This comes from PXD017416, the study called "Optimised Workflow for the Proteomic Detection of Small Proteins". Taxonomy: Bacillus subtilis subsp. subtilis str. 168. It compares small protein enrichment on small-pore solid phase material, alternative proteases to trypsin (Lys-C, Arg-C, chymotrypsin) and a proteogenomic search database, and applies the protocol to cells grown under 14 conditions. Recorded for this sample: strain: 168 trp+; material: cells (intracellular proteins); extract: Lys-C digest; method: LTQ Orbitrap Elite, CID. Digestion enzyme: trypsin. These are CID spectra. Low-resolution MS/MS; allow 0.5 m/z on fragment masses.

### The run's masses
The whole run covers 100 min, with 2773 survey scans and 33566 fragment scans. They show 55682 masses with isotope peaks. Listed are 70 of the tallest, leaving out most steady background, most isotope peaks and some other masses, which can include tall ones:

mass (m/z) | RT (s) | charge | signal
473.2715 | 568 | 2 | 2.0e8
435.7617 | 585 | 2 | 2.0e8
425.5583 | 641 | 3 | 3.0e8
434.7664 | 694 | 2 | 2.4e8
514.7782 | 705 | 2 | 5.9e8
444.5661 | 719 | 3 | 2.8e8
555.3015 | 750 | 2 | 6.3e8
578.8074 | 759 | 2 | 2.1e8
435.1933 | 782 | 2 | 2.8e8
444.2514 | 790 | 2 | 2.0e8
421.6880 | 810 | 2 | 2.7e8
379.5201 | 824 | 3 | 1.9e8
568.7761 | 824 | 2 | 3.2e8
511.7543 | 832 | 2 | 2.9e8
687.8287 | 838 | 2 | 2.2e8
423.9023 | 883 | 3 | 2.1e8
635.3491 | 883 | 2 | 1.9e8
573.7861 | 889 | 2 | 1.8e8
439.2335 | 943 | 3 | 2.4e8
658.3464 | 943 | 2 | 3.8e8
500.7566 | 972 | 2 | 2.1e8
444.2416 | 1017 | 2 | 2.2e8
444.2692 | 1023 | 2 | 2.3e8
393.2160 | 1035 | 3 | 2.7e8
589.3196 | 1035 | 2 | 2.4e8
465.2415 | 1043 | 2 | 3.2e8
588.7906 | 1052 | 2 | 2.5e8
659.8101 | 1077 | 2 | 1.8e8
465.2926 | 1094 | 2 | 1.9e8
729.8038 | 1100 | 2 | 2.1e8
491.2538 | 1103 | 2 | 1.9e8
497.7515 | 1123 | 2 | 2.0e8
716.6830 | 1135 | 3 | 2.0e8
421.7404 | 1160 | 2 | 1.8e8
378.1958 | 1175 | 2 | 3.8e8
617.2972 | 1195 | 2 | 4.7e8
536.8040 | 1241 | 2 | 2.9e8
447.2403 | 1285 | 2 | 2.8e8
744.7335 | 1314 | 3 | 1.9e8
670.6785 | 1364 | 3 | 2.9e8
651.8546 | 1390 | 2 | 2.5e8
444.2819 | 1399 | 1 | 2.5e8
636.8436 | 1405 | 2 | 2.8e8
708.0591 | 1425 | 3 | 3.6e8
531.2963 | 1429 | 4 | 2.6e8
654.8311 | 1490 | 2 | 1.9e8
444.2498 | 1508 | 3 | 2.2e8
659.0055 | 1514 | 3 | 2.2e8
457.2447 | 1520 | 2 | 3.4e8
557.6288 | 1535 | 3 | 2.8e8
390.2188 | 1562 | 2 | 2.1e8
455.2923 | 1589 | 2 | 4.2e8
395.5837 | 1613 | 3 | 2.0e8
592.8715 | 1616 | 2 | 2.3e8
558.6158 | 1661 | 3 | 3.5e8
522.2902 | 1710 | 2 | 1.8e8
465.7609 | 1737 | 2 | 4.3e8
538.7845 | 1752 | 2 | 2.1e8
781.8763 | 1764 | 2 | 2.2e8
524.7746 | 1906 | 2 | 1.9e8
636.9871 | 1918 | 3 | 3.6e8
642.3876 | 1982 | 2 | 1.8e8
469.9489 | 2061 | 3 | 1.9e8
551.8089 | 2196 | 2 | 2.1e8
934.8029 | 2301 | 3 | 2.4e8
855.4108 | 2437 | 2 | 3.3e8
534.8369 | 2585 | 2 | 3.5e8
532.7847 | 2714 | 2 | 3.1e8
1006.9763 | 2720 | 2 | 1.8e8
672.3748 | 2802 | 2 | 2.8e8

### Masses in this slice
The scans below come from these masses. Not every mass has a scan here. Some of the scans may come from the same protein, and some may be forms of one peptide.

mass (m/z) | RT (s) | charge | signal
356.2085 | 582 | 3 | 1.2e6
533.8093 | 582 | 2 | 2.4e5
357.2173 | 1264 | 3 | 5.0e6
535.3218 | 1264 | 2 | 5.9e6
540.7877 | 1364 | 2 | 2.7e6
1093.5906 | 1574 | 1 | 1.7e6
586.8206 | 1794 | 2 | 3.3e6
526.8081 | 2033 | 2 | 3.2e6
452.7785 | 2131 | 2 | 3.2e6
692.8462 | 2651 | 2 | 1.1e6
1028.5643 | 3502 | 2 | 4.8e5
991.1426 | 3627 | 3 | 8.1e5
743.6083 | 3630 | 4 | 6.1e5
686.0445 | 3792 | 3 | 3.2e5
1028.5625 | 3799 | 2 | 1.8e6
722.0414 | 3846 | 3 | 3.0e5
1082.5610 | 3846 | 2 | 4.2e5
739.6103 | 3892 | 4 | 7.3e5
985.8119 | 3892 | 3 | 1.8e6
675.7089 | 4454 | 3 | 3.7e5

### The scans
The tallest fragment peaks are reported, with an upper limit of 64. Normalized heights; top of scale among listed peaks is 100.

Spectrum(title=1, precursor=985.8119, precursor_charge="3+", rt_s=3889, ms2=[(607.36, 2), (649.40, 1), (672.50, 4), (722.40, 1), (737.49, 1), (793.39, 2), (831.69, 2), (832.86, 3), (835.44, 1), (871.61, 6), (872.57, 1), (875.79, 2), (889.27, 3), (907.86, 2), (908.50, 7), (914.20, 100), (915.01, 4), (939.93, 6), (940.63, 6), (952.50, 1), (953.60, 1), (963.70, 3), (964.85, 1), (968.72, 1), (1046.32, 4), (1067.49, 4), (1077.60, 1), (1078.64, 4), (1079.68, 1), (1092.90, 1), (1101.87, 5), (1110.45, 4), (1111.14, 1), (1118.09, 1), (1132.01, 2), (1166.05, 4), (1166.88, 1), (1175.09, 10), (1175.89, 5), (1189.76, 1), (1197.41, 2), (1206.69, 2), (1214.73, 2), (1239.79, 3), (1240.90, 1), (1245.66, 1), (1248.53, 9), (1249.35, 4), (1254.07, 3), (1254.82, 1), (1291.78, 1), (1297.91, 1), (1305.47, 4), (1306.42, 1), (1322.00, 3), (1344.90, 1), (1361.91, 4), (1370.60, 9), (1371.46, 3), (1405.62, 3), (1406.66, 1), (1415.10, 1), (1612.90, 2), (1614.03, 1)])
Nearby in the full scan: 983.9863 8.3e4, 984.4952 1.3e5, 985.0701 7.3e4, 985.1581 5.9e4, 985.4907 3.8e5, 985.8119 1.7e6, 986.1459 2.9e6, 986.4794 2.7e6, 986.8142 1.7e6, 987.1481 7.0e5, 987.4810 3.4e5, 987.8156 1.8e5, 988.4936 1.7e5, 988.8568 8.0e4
Peak assignments: 914.20 (y(23)+++), 1248.53 (y(21)++), 1370.60 (b(12)), 871.61 (y(15)++), 672.50 (y(11)++), 1078.64 (y(9)), 1046.32 (y(18)++), 1322.00 (y(22)++), 1371.46 (b(12) isotope), 607.36 (y(5)), 1206.69 (y(10)), 1079.68 (y(9) isotope)
Leading candidate: TDPFFEQLVHGVLEHQDQLDEMISK (99%)
Protein: Transcription antitermination protein NusB (nusB, P54520)

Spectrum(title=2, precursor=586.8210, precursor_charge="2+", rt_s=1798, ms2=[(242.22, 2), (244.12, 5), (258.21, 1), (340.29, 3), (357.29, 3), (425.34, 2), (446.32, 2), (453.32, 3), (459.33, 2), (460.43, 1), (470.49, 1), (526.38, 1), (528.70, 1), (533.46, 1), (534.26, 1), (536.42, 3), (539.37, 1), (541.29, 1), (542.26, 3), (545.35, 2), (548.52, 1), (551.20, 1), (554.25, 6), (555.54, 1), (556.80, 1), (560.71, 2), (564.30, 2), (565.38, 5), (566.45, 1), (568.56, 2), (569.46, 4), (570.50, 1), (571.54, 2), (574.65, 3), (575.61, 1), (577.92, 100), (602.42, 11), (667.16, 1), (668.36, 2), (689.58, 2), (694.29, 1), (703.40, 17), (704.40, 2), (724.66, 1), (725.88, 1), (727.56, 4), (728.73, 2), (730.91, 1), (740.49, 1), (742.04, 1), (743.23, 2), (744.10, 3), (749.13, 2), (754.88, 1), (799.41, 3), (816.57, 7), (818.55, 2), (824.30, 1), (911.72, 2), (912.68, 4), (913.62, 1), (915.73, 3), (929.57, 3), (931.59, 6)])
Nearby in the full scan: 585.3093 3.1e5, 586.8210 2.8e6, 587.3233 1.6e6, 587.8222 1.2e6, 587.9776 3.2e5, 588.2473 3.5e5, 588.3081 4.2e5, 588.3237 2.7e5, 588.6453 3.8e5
Peak assignments: 577.92 (p-H2O++), 703.40 (y(7)), 602.42 (y(6)), 244.12 (y(2)), 915.73 (y(9)), 453.32 (b(4)-NH3), 799.41 (b(8)-NH3), 929.57 (b(9)), 704.40 (y(7) isotope)
Leading candidate: QEVITGGMIPK (99%)
Protein: Acetylglutamate kinase (argB, P68729)

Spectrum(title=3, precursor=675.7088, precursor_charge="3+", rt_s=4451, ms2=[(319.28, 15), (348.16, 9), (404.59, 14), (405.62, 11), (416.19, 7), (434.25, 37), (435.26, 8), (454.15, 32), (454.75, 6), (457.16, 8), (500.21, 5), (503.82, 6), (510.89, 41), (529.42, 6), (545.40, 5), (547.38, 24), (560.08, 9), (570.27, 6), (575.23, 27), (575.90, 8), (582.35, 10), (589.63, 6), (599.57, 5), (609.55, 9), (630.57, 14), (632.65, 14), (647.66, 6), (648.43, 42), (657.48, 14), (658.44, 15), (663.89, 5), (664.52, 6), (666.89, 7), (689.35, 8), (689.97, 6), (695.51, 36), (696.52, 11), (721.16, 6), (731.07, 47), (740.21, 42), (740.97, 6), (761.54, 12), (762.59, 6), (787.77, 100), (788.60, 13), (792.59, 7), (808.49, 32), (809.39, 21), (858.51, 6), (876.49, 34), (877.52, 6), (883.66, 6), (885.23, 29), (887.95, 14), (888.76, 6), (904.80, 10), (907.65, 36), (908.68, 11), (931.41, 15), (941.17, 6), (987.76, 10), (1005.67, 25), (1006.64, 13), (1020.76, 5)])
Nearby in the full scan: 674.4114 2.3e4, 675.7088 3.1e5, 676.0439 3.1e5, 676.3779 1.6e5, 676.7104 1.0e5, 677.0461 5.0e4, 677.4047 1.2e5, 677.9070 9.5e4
Peak assignments: 787.77 (b(14)-H2O++), 731.07 (b(13)-H2O++), 648.43 (y(6)), 740.21 (b(13)++), 510.89 (b(9)++), 434.25 (y(4)), 695.51 (b(6)), 907.65 (b(8)), 876.49 (y(8)), 808.49 (b(7)), 885.23 (y(16)-H2O++), 1005.67 (y(9)), 547.38 (y(5)), 809.39 (b(7) isotope), 319.28 (y(3)), 1006.64 (y(9) isotope), 761.54 (y(7)), 696.52 (b(6) isotope), 908.68 (b(8) isotope), 904.80 (b(16)++), 582.35 (b(5)), 609.55 (y(11)++), 560.08 (y(10)++), 435.26 (y(4) isotope), 416.19 (y(4)-H2O), 877.52 (y(8) isotope), 858.51 (y(8)-H2O), 529.42 (y(5)-H2O), 762.59 (y(7) isotope), 1020.76 (b(9))
Leading candidate: [Delta:H(2)C(2)]-VIDNNIIVLEDLTLDTAK (80%); or none of these (20%)
Protein: Large ribosomal subunit protein uL4 (rplD, P42921), if the peptide is right

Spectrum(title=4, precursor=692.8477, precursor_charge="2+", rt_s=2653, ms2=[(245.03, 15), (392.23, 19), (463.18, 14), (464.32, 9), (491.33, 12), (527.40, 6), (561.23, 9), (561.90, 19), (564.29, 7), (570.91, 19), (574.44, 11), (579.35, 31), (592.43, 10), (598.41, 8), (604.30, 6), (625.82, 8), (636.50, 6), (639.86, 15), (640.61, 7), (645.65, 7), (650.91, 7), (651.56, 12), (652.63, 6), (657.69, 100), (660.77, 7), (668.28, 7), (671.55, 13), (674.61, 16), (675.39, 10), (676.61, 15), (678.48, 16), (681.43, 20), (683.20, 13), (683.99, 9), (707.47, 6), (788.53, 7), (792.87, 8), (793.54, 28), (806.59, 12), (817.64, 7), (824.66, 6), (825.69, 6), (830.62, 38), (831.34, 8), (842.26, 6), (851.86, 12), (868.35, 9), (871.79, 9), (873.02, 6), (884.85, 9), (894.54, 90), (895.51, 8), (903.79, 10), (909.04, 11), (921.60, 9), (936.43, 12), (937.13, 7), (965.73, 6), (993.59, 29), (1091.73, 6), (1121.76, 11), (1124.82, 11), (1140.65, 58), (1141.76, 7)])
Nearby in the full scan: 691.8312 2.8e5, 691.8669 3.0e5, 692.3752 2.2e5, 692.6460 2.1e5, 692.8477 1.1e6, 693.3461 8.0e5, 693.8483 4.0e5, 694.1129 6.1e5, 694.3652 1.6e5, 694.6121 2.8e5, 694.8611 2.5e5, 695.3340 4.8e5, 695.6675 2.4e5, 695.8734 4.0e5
Peak assignments: 894.54 (y(8)), 1140.65 (y(10)), 579.35 (y(5)), 993.59 (y(9)), 793.54 (y(7)), 570.91 (y(10)++), 392.23 (b(3)), 678.48 (y(6)), 491.33 (b(4)), 806.59 (b(7)), 574.44 (b(5)-H2O), 592.43 (b(5)), 921.60 (b(8)), 464.32 (y(4)), 895.51 (y(8) isotope), 1141.76 (y(10) isotope), 788.53 (b(7)-H2O), 636.50 (y(11)++), 1091.73 (b(10)), 707.47 (b(6))
Leading candidate: LMFVTDVDGIM[Oxidation]K (99%)
Protein: Acetylglutamate kinase (argB, P68729)

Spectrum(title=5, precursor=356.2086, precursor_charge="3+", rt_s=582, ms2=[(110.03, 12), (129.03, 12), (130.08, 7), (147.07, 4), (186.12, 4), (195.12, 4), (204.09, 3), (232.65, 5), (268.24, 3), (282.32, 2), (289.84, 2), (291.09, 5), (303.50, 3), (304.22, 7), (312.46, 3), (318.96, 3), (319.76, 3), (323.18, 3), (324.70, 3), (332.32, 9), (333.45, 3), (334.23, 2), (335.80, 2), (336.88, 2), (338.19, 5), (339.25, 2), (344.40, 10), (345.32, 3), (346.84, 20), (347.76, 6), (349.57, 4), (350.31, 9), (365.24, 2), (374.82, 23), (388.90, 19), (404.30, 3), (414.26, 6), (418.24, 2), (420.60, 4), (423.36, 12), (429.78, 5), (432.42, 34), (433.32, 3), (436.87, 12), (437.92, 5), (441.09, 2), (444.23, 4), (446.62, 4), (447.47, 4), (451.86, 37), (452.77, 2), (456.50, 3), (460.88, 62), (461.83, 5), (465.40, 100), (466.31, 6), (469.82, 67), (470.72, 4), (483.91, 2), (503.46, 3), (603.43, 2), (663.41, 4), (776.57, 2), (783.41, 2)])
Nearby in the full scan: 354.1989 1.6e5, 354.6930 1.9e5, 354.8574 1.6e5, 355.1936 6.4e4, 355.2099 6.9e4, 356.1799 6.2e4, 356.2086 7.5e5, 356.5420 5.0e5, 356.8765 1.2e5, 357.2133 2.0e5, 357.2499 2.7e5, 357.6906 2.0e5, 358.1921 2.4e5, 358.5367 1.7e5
Peak assignments: 465.40 (y(10)++), 460.88 (b(10)++), 451.86 (b(10)-H2O++), 432.42 (b(9)++), 388.90 (b(8)++), 423.36 (b(9)-H2O++), 110.03 (immonium H), 436.87 (y(9)++), 129.03 (y(1)-H2O), 332.32 (b(7)++), 350.31 (p-H2O+++), 291.09 (y(3)), 147.07 (y(1)), 195.12 (b(2)), 663.41 (b(7)), 404.30 (y(4)), 204.09 (y(2)), 776.57 (b(8)), 603.43 (y(7))
Leading candidate: HGLRAAGISGK (99%)
Protein: Acetylglutamate kinase (argB, P68729)

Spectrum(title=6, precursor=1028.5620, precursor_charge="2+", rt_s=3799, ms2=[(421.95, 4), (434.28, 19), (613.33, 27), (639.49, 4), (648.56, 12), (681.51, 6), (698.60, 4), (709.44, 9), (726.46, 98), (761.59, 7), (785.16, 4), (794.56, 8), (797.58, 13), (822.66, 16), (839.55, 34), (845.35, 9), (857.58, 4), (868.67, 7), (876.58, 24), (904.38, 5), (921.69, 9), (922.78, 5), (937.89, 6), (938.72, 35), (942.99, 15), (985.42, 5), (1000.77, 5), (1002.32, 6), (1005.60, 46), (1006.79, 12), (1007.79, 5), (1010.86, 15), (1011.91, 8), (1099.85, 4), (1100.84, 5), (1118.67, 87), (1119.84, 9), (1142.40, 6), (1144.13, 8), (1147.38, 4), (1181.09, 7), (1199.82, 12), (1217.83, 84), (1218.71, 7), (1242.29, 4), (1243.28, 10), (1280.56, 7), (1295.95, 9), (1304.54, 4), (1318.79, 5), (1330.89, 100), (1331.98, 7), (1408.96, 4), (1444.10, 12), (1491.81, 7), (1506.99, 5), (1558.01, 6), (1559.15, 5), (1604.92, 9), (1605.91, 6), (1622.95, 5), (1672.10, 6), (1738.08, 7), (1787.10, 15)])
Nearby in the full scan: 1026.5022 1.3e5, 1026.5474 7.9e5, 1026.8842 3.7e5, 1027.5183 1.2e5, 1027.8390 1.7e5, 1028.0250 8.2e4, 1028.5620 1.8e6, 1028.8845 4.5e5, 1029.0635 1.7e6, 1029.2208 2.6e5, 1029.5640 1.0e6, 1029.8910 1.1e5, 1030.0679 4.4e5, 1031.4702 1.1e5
Peak assignments: 1330.89 (y(12)), 726.46 (b(6)), 1118.67 (y(10)), 1217.83 (y(11)), 1005.60 (y(9)), 938.72 (b(8)), 839.55 (b(7)), 613.33 (b(5)), 876.58 (y(8)), 434.28 (y(4)), 822.66 (b(7)-NH3), 1787.10 (y(16)), 1444.10 (y(13)), 648.56 (y(6)), 1006.79 (y(9) isotope), 1199.82 (y(11)-H2O), 1119.84 (y(10) isotope), 1604.92 (b(14)-H2O), 921.69 (b(8)-NH3), 709.44 (b(6)-NH3), 1295.95 (b(11)), 1491.81 (b(13)-H2O), 1218.71 (y(11) isotope), 1331.98 (y(12) isotope), 761.59 (y(7)), 1738.08 (b(15)), 1672.10 (y(15)), 1558.01 (y(14)), 1559.15 (y(14) isotope), 922.78 (b(8)-NH3 isotope), 1622.95 (b(14)), 698.60 (a(6)), 1408.96 (b(12))
Leading candidate: [Carbamidomethyl]-VIDNNIIVLEDLTLDTAK (45%); or VID[Carbamidomethyl]NNIIVLEDLTLDTAK (20%); or none of these (35%)
The site of the modification is ambiguous.
Protein: Large ribosomal subunit protein uL4 (rplD, P42921), if the peptide is right

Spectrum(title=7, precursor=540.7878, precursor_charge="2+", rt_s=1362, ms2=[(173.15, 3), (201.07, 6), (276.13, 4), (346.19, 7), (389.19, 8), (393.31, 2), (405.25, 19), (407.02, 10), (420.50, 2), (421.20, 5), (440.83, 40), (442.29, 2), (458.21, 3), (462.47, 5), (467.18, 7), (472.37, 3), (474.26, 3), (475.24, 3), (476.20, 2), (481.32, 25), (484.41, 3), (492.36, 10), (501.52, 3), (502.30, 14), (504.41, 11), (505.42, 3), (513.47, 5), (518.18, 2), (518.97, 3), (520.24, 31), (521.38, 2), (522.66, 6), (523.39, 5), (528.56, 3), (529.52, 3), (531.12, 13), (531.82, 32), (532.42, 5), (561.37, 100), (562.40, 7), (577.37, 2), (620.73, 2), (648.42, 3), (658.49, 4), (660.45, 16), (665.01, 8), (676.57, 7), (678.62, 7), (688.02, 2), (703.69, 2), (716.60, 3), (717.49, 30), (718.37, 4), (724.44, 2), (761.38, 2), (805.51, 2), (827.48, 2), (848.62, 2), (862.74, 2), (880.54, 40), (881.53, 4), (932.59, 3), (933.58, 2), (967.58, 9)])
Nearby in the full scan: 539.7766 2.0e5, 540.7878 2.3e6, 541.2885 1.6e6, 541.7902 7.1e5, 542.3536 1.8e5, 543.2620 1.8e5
Peak assignments: 561.37 (y(5)), 440.83 (y(8)++), 880.54 (y(8)), 531.82 (p-H2O++), 520.24 (b(5)), 717.49 (y(7)), 481.32 (b(9)++), 405.25 (y(3)), 660.45 (y(6)), 502.30 (b(5)-H2O), 504.41 (y(4)), 492.36 (a(5)), 967.58 (y(9)), 562.40 (y(5) isotope), 676.57 (b(7)), 346.19 (b(3)-H2O), 201.07 (b(2)), 421.20 (b(4)), 276.13 (y(2)), 658.49 (b(7)-H2O), 881.53 (y(8) isotope), 718.37 (y(7) isotope), 505.42 (y(4) isotope), 648.42 (a(7)), 484.41 (y(9)++), 173.15 (a(2)), 805.51 (b(8)), 393.31 (a(4)), 577.37 (b(6)), 521.38 (b(5) isotope)
Leading candidate: ISYGVGVERT (99%)
Protein: Large ribosomal subunit protein bL19 (rplS, O31742)

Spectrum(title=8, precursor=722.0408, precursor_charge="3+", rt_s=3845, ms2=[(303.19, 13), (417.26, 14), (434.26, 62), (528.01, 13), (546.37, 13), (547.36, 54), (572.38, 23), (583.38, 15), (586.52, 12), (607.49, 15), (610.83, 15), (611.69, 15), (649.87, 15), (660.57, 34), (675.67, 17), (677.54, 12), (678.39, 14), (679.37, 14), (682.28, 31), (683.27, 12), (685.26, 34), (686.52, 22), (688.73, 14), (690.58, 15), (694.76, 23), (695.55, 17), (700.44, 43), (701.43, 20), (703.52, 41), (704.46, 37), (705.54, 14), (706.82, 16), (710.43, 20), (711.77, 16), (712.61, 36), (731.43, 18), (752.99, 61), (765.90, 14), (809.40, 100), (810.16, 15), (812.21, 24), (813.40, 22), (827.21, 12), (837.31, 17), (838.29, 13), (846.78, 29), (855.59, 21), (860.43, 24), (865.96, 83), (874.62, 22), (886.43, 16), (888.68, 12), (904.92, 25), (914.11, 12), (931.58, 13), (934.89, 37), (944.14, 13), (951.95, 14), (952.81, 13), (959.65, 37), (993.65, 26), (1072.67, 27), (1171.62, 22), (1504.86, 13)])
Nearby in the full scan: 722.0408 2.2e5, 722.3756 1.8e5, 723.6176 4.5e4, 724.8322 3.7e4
Peak assignments: 809.40 (b(15)++), 865.96 (b(16)++), 434.26 (y(3)), 752.99 (b(14)++), 547.36 (y(4)), 959.65 (y(17)++), 660.57 (y(5)), 846.78 (y(7)), 1072.67 (b(10)), 993.65 (y(8)), 1171.62 (b(11)), 874.62 (y(15)++), 731.43 (y(6)), 886.43 (b(8)), 417.26 (b(4) or y(3)-NH3), 546.37 (b(5)), 1504.86 (b(14)), 303.19 (y(2)), 528.01 (b(10)-H2O++), 586.52 (b(11)++)
Leading candidate: VFGIEPNESVVFDAILMQR (99%)
Protein: Large ribosomal subunit protein uL4 (rplD, P42921)

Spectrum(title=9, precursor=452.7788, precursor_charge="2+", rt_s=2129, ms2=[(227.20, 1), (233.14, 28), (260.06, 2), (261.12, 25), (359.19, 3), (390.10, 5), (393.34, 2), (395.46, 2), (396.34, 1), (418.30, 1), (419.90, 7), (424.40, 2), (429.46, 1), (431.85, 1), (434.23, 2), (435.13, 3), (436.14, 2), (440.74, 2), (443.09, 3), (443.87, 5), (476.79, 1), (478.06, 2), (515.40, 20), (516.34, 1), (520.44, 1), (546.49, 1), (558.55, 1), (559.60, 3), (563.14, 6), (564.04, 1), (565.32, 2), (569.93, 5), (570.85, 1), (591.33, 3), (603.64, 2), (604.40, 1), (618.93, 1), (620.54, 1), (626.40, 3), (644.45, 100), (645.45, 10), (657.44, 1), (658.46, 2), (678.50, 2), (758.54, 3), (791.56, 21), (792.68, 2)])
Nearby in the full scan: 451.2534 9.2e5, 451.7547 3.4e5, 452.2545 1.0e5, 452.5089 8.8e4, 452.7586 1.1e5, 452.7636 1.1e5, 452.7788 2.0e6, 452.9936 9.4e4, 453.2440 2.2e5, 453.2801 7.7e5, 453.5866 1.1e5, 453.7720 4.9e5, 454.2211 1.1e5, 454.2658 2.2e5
Peak assignments: 644.45 (y(6)), 233.14 (a(2)), 261.12 (b(2)), 791.56 (y(7)), 515.40 (y(5)), 390.10 (b(3)), 443.87 (p-H2O++), 626.40 (y(6)-H2O), 758.54 (b(7)), 359.19 (y(3)), 792.68 (y(7) isotope), 516.34 (y(5) isotope)
Leading candidate: IFEGVVIK (99%)
Protein: Large ribosomal subunit protein bL19 (rplS, O31742)

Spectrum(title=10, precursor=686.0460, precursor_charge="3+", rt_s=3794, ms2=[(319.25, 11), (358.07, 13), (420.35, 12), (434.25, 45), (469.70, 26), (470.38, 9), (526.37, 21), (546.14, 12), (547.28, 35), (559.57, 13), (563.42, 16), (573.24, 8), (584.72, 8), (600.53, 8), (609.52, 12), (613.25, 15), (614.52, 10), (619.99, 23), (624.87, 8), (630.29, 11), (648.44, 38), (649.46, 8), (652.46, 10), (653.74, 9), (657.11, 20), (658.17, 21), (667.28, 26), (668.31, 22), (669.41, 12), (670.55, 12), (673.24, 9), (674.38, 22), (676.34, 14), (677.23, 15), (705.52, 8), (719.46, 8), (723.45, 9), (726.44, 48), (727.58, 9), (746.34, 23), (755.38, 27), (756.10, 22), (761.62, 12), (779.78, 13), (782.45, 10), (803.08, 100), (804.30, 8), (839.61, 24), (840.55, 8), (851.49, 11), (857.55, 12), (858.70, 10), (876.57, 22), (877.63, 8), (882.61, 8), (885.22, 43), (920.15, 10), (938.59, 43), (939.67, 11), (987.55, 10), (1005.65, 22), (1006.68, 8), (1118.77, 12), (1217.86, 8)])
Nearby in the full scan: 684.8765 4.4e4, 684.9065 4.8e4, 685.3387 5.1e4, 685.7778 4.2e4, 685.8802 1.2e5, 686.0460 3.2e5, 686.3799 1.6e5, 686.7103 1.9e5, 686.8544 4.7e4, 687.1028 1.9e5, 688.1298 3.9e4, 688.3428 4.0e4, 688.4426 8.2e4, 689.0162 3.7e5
Peak assignments: 803.08 (b(14)-H2O++), 726.44 (b(6)), 434.25 (y(4)), 885.22 (y(16)-H2O++), 938.59 (b(8)), 648.44 (y(6)), 547.28 (y(5)), 755.38 (b(13)++), 839.61 (b(7)), 1005.65 (y(9)), 876.57 (y(8)), 526.37 (b(9)++), 779.78 (y(14)++), 609.52 (y(11)++), 761.62 (y(7)), 1118.77 (y(10)), 939.67 (b(8) isotope), 319.25 (y(3)), 920.15 (b(16)++), 727.58 (b(6) isotope), 1217.86 (y(11)), 840.55 (b(7) isotope), 1006.68 (y(9) isotope), 649.46 (y(6) isotope), 877.63 (y(8) isotope)
Leading candidate: [Carbamidomethyl]-VIDNNIIVLEDLTLDTAK (65%); or VID[Carbamidomethyl]NNIIVLEDLTLDTAK (10%); or none of these (25%)
The site of the modification is ambiguous.
Protein: Large ribosomal subunit protein uL4 (rplD, P42921), if the peptide is right

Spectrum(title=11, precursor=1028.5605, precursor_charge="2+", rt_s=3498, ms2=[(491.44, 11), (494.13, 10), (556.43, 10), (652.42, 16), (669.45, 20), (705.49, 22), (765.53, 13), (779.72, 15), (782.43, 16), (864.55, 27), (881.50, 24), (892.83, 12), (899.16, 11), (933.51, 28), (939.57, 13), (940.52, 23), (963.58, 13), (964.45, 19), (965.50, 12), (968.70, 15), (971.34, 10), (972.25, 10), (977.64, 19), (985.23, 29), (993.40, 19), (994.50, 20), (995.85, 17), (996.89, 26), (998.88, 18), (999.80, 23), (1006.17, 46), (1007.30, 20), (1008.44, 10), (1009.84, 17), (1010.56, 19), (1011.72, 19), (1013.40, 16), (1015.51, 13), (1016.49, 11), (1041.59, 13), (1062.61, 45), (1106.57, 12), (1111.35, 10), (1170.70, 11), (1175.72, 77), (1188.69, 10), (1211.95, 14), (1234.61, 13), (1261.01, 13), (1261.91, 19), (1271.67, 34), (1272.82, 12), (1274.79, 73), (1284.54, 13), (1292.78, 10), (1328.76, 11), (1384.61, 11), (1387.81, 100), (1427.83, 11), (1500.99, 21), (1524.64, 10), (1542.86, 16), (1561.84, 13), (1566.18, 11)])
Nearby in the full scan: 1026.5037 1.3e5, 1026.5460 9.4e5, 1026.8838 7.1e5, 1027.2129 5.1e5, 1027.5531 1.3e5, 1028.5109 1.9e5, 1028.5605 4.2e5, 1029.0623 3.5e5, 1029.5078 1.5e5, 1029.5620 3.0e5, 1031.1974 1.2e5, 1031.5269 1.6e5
Peak assignments: 1387.81 (y(12)), 1175.72 (y(10)), 1274.79 (y(11)), 1062.61 (y(9)), 933.51 (y(8)), 864.55 (b(8)-NH3), 881.50 (b(8)), 705.49 (y(6)), 1500.99 (y(13)), 669.45 (b(6)), 977.64 (b(9)-NH3), 782.43 (b(7)), 652.42 (b(6)-NH3), 765.53 (b(7)-NH3), 491.44 (y(4)), 556.43 (b(5))
Leading candidate: VIDNNIIVLEDLTLD[Carbamidomethyl]TAK (70%); or none of these (30%)
Protein: Large ribosomal subunit protein uL4 (rplD, P42921), if the peptide is right

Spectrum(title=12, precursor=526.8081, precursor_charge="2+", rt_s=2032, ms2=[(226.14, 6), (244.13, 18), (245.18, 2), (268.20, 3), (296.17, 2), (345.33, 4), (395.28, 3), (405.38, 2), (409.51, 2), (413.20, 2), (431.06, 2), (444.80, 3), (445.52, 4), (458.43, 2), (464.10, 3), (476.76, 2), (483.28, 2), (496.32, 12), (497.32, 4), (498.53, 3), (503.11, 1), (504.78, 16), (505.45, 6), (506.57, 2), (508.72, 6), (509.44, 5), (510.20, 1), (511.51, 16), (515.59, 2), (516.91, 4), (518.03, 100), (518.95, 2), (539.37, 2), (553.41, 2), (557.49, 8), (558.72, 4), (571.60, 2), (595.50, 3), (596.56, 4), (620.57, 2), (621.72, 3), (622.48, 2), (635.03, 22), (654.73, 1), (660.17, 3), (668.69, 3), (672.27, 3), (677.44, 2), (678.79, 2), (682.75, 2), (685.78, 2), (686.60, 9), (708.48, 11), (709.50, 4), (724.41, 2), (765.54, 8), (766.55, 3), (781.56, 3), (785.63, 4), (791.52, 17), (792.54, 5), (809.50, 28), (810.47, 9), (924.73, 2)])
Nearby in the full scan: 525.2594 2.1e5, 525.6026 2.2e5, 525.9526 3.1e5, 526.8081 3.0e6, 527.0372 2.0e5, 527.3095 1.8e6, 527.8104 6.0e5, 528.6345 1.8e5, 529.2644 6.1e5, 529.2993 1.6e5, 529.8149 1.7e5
Peak assignments: 518.03 (p-H2O++), 809.50 (b(7)), 244.13 (y(2)), 791.52 (b(7)-H2O), 496.32 (b(4)), 708.48 (b(6)), 810.47 (b(7) isotope), 557.49 (y(5)), 226.14 (y(2)-H2O), 497.32 (b(4) isotope), 785.63 (y(7)), 345.33 (y(3)), 709.50 (b(6) isotope), 595.50 (b(5)), 268.20 (b(2)), 781.56 (a(7))
Leading candidate: [Gln->pyro-Glu]-QRLDVLTPK (99%)
Protein: Acetylglutamate kinase (argB, P68729)

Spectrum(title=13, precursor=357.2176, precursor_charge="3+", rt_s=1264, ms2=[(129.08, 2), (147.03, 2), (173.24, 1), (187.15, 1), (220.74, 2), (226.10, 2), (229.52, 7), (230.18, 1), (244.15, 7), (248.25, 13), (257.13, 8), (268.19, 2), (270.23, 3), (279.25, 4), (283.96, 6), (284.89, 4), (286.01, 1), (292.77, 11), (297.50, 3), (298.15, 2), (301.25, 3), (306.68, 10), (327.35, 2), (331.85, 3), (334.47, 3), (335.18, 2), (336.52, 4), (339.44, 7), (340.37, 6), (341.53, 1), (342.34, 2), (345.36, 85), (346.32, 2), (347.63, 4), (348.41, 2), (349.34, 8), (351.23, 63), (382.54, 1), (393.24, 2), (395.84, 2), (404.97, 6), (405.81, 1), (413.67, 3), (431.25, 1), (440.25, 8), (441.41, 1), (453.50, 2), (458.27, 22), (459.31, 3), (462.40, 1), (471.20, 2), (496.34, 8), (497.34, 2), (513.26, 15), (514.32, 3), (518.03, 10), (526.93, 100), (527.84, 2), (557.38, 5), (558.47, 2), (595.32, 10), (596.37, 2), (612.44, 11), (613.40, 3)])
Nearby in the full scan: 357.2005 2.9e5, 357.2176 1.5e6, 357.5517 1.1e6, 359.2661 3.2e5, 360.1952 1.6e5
Compared with scan 12, the neutral mass is about 17.03 Da heavier. Recurring here: scan 12's y(2), y(3) and y(5). Moved by the same mass: scan 12's b(4) to 513.26, b(5) to 612.44.
Peak assignments: 345.36 (y(3)), 351.23 (p-H2O+++), 458.27 (y(4)), 513.26 (b(4)), 248.25 (b(4)-H2O++), 612.44 (b(5)), 595.32 (b(5)-NH3), 306.68 (b(5)++), 440.25 (y(4)-H2O), 244.15 (y(2)), 557.38 (y(5)), 279.25 (y(5)++), 613.40 (b(5) isotope), 514.32 (b(4) isotope), 459.31 (y(4) isotope), 393.24 (y(7)++), 147.03 (y(1)), 558.47 (y(5) isotope), 596.37 (b(5)-NH3 isotope), 441.41 (y(4)-H2O isotope)
Leading candidate: QRLDVLTPK (99%)
Protein: Acetylglutamate kinase (argB, P68729)

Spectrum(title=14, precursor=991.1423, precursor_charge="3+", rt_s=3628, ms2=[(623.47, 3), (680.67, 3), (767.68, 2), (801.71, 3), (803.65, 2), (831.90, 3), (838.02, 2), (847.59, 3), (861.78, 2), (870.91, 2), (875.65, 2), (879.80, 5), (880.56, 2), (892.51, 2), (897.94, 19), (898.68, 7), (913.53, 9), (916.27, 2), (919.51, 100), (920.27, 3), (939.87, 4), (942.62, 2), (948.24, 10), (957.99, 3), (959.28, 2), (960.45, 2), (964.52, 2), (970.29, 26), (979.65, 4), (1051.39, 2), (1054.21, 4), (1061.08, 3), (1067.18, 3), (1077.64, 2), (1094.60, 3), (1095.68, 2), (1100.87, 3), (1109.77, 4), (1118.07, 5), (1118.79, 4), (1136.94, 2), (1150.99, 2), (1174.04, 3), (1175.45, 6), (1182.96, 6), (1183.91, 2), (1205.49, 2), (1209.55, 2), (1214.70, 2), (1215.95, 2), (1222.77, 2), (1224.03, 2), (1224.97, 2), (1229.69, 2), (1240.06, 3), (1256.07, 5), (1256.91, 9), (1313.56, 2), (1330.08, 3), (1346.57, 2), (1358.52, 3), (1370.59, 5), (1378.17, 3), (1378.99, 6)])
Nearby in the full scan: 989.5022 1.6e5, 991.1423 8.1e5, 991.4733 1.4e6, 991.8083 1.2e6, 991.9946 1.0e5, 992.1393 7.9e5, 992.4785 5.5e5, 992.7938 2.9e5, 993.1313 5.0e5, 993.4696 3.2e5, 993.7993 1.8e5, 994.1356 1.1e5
Compared with scan 1, the neutral mass is about 15.99 Da heavier. Shifted by that mass, divided by the ion's charge: scan 1's y(5) to 623.47, y(9) to 1094.60, y(18)++ to 1054.21, y(23)+++ to 919.51.
Peak assignments: 919.51 (y(23)+++), 948.24 (y(16)++), 913.53 (y(23)-H2O+++ or b(23)+++), 1054.21 (y(18)++), 979.65 (y(8)), 801.71 (y(13)++), 623.47 (y(5)), 1094.60 (y(9)), 1061.08 (b(18)++), 1095.68 (y(9) isotope)
Leading candidate: TDPFFEQLVHGVLEHQDQLDEM[Oxidation]ISK (99%)
Protein: Transcription antitermination protein NusB (nusB, P54520)

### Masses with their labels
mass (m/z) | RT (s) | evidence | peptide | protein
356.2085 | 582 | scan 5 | HGLRAAGISGK | argB
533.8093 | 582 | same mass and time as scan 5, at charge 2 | HGLRAAGISGK | argB
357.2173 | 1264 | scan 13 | QRLDVLTPK | argB
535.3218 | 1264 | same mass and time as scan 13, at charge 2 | QRLDVLTPK | argB
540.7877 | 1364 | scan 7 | ISYGVGVERT | rplS
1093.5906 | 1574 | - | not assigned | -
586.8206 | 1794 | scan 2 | QEVITGGMIPK | argB
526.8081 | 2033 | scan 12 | [Gln->pyro-Glu]-QRLDVLTPK | argB
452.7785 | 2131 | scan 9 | IFEGVVIK | rplS
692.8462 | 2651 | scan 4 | LMFVTDVDGIM[Oxidation]K | argB
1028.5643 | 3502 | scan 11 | VIDNNIIVLEDLTLD[Carbamidomethyl]TAK (uncertain) | rplD, if the peptide is right
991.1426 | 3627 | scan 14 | TDPFFEQLVHGVLEHQDQLDEM[Oxidation]ISK | nusB
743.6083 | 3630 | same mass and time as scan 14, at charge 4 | TDPFFEQLVHGVLEHQDQLDEM[Oxidation]ISK | nusB
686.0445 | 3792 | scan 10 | [Carbamidomethyl]-VIDNNIIVLEDLTLDTAK (uncertain) | rplD, if the peptide is right
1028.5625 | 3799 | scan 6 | [Carbamidomethyl]-VIDNNIIVLEDLTLDTAK (only a guess) | rplD, if the peptide is right
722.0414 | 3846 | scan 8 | VFGIEPNESVVFDAILMQR | rplD
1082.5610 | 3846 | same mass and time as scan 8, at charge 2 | VFGIEPNESVVFDAILMQR | rplD
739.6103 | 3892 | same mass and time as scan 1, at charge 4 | TDPFFEQLVHGVLEHQDQLDEMISK | nusB
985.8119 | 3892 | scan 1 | TDPFFEQLVHGVLEHQDQLDEMISK | nusB
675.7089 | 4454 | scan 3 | [Delta:H(2)C(2)]-VIDNNIIVLEDLTLDTAK (uncertain) | rplD, if the peptide is right

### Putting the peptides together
- Scans 2, 4, 5, 12 and 13: 4 peptides of Acetylglutamate kinase (argB, P68729). These scans cover residues 92-102, 175-186, 189-197 and 205-215 of its 258 residues.
- Scans 7 and 9: 2 peptides of Large ribosomal subunit protein bL19 (rplS, O31742). These scans cover residues 42-49 and 64-73 of its 115 residues.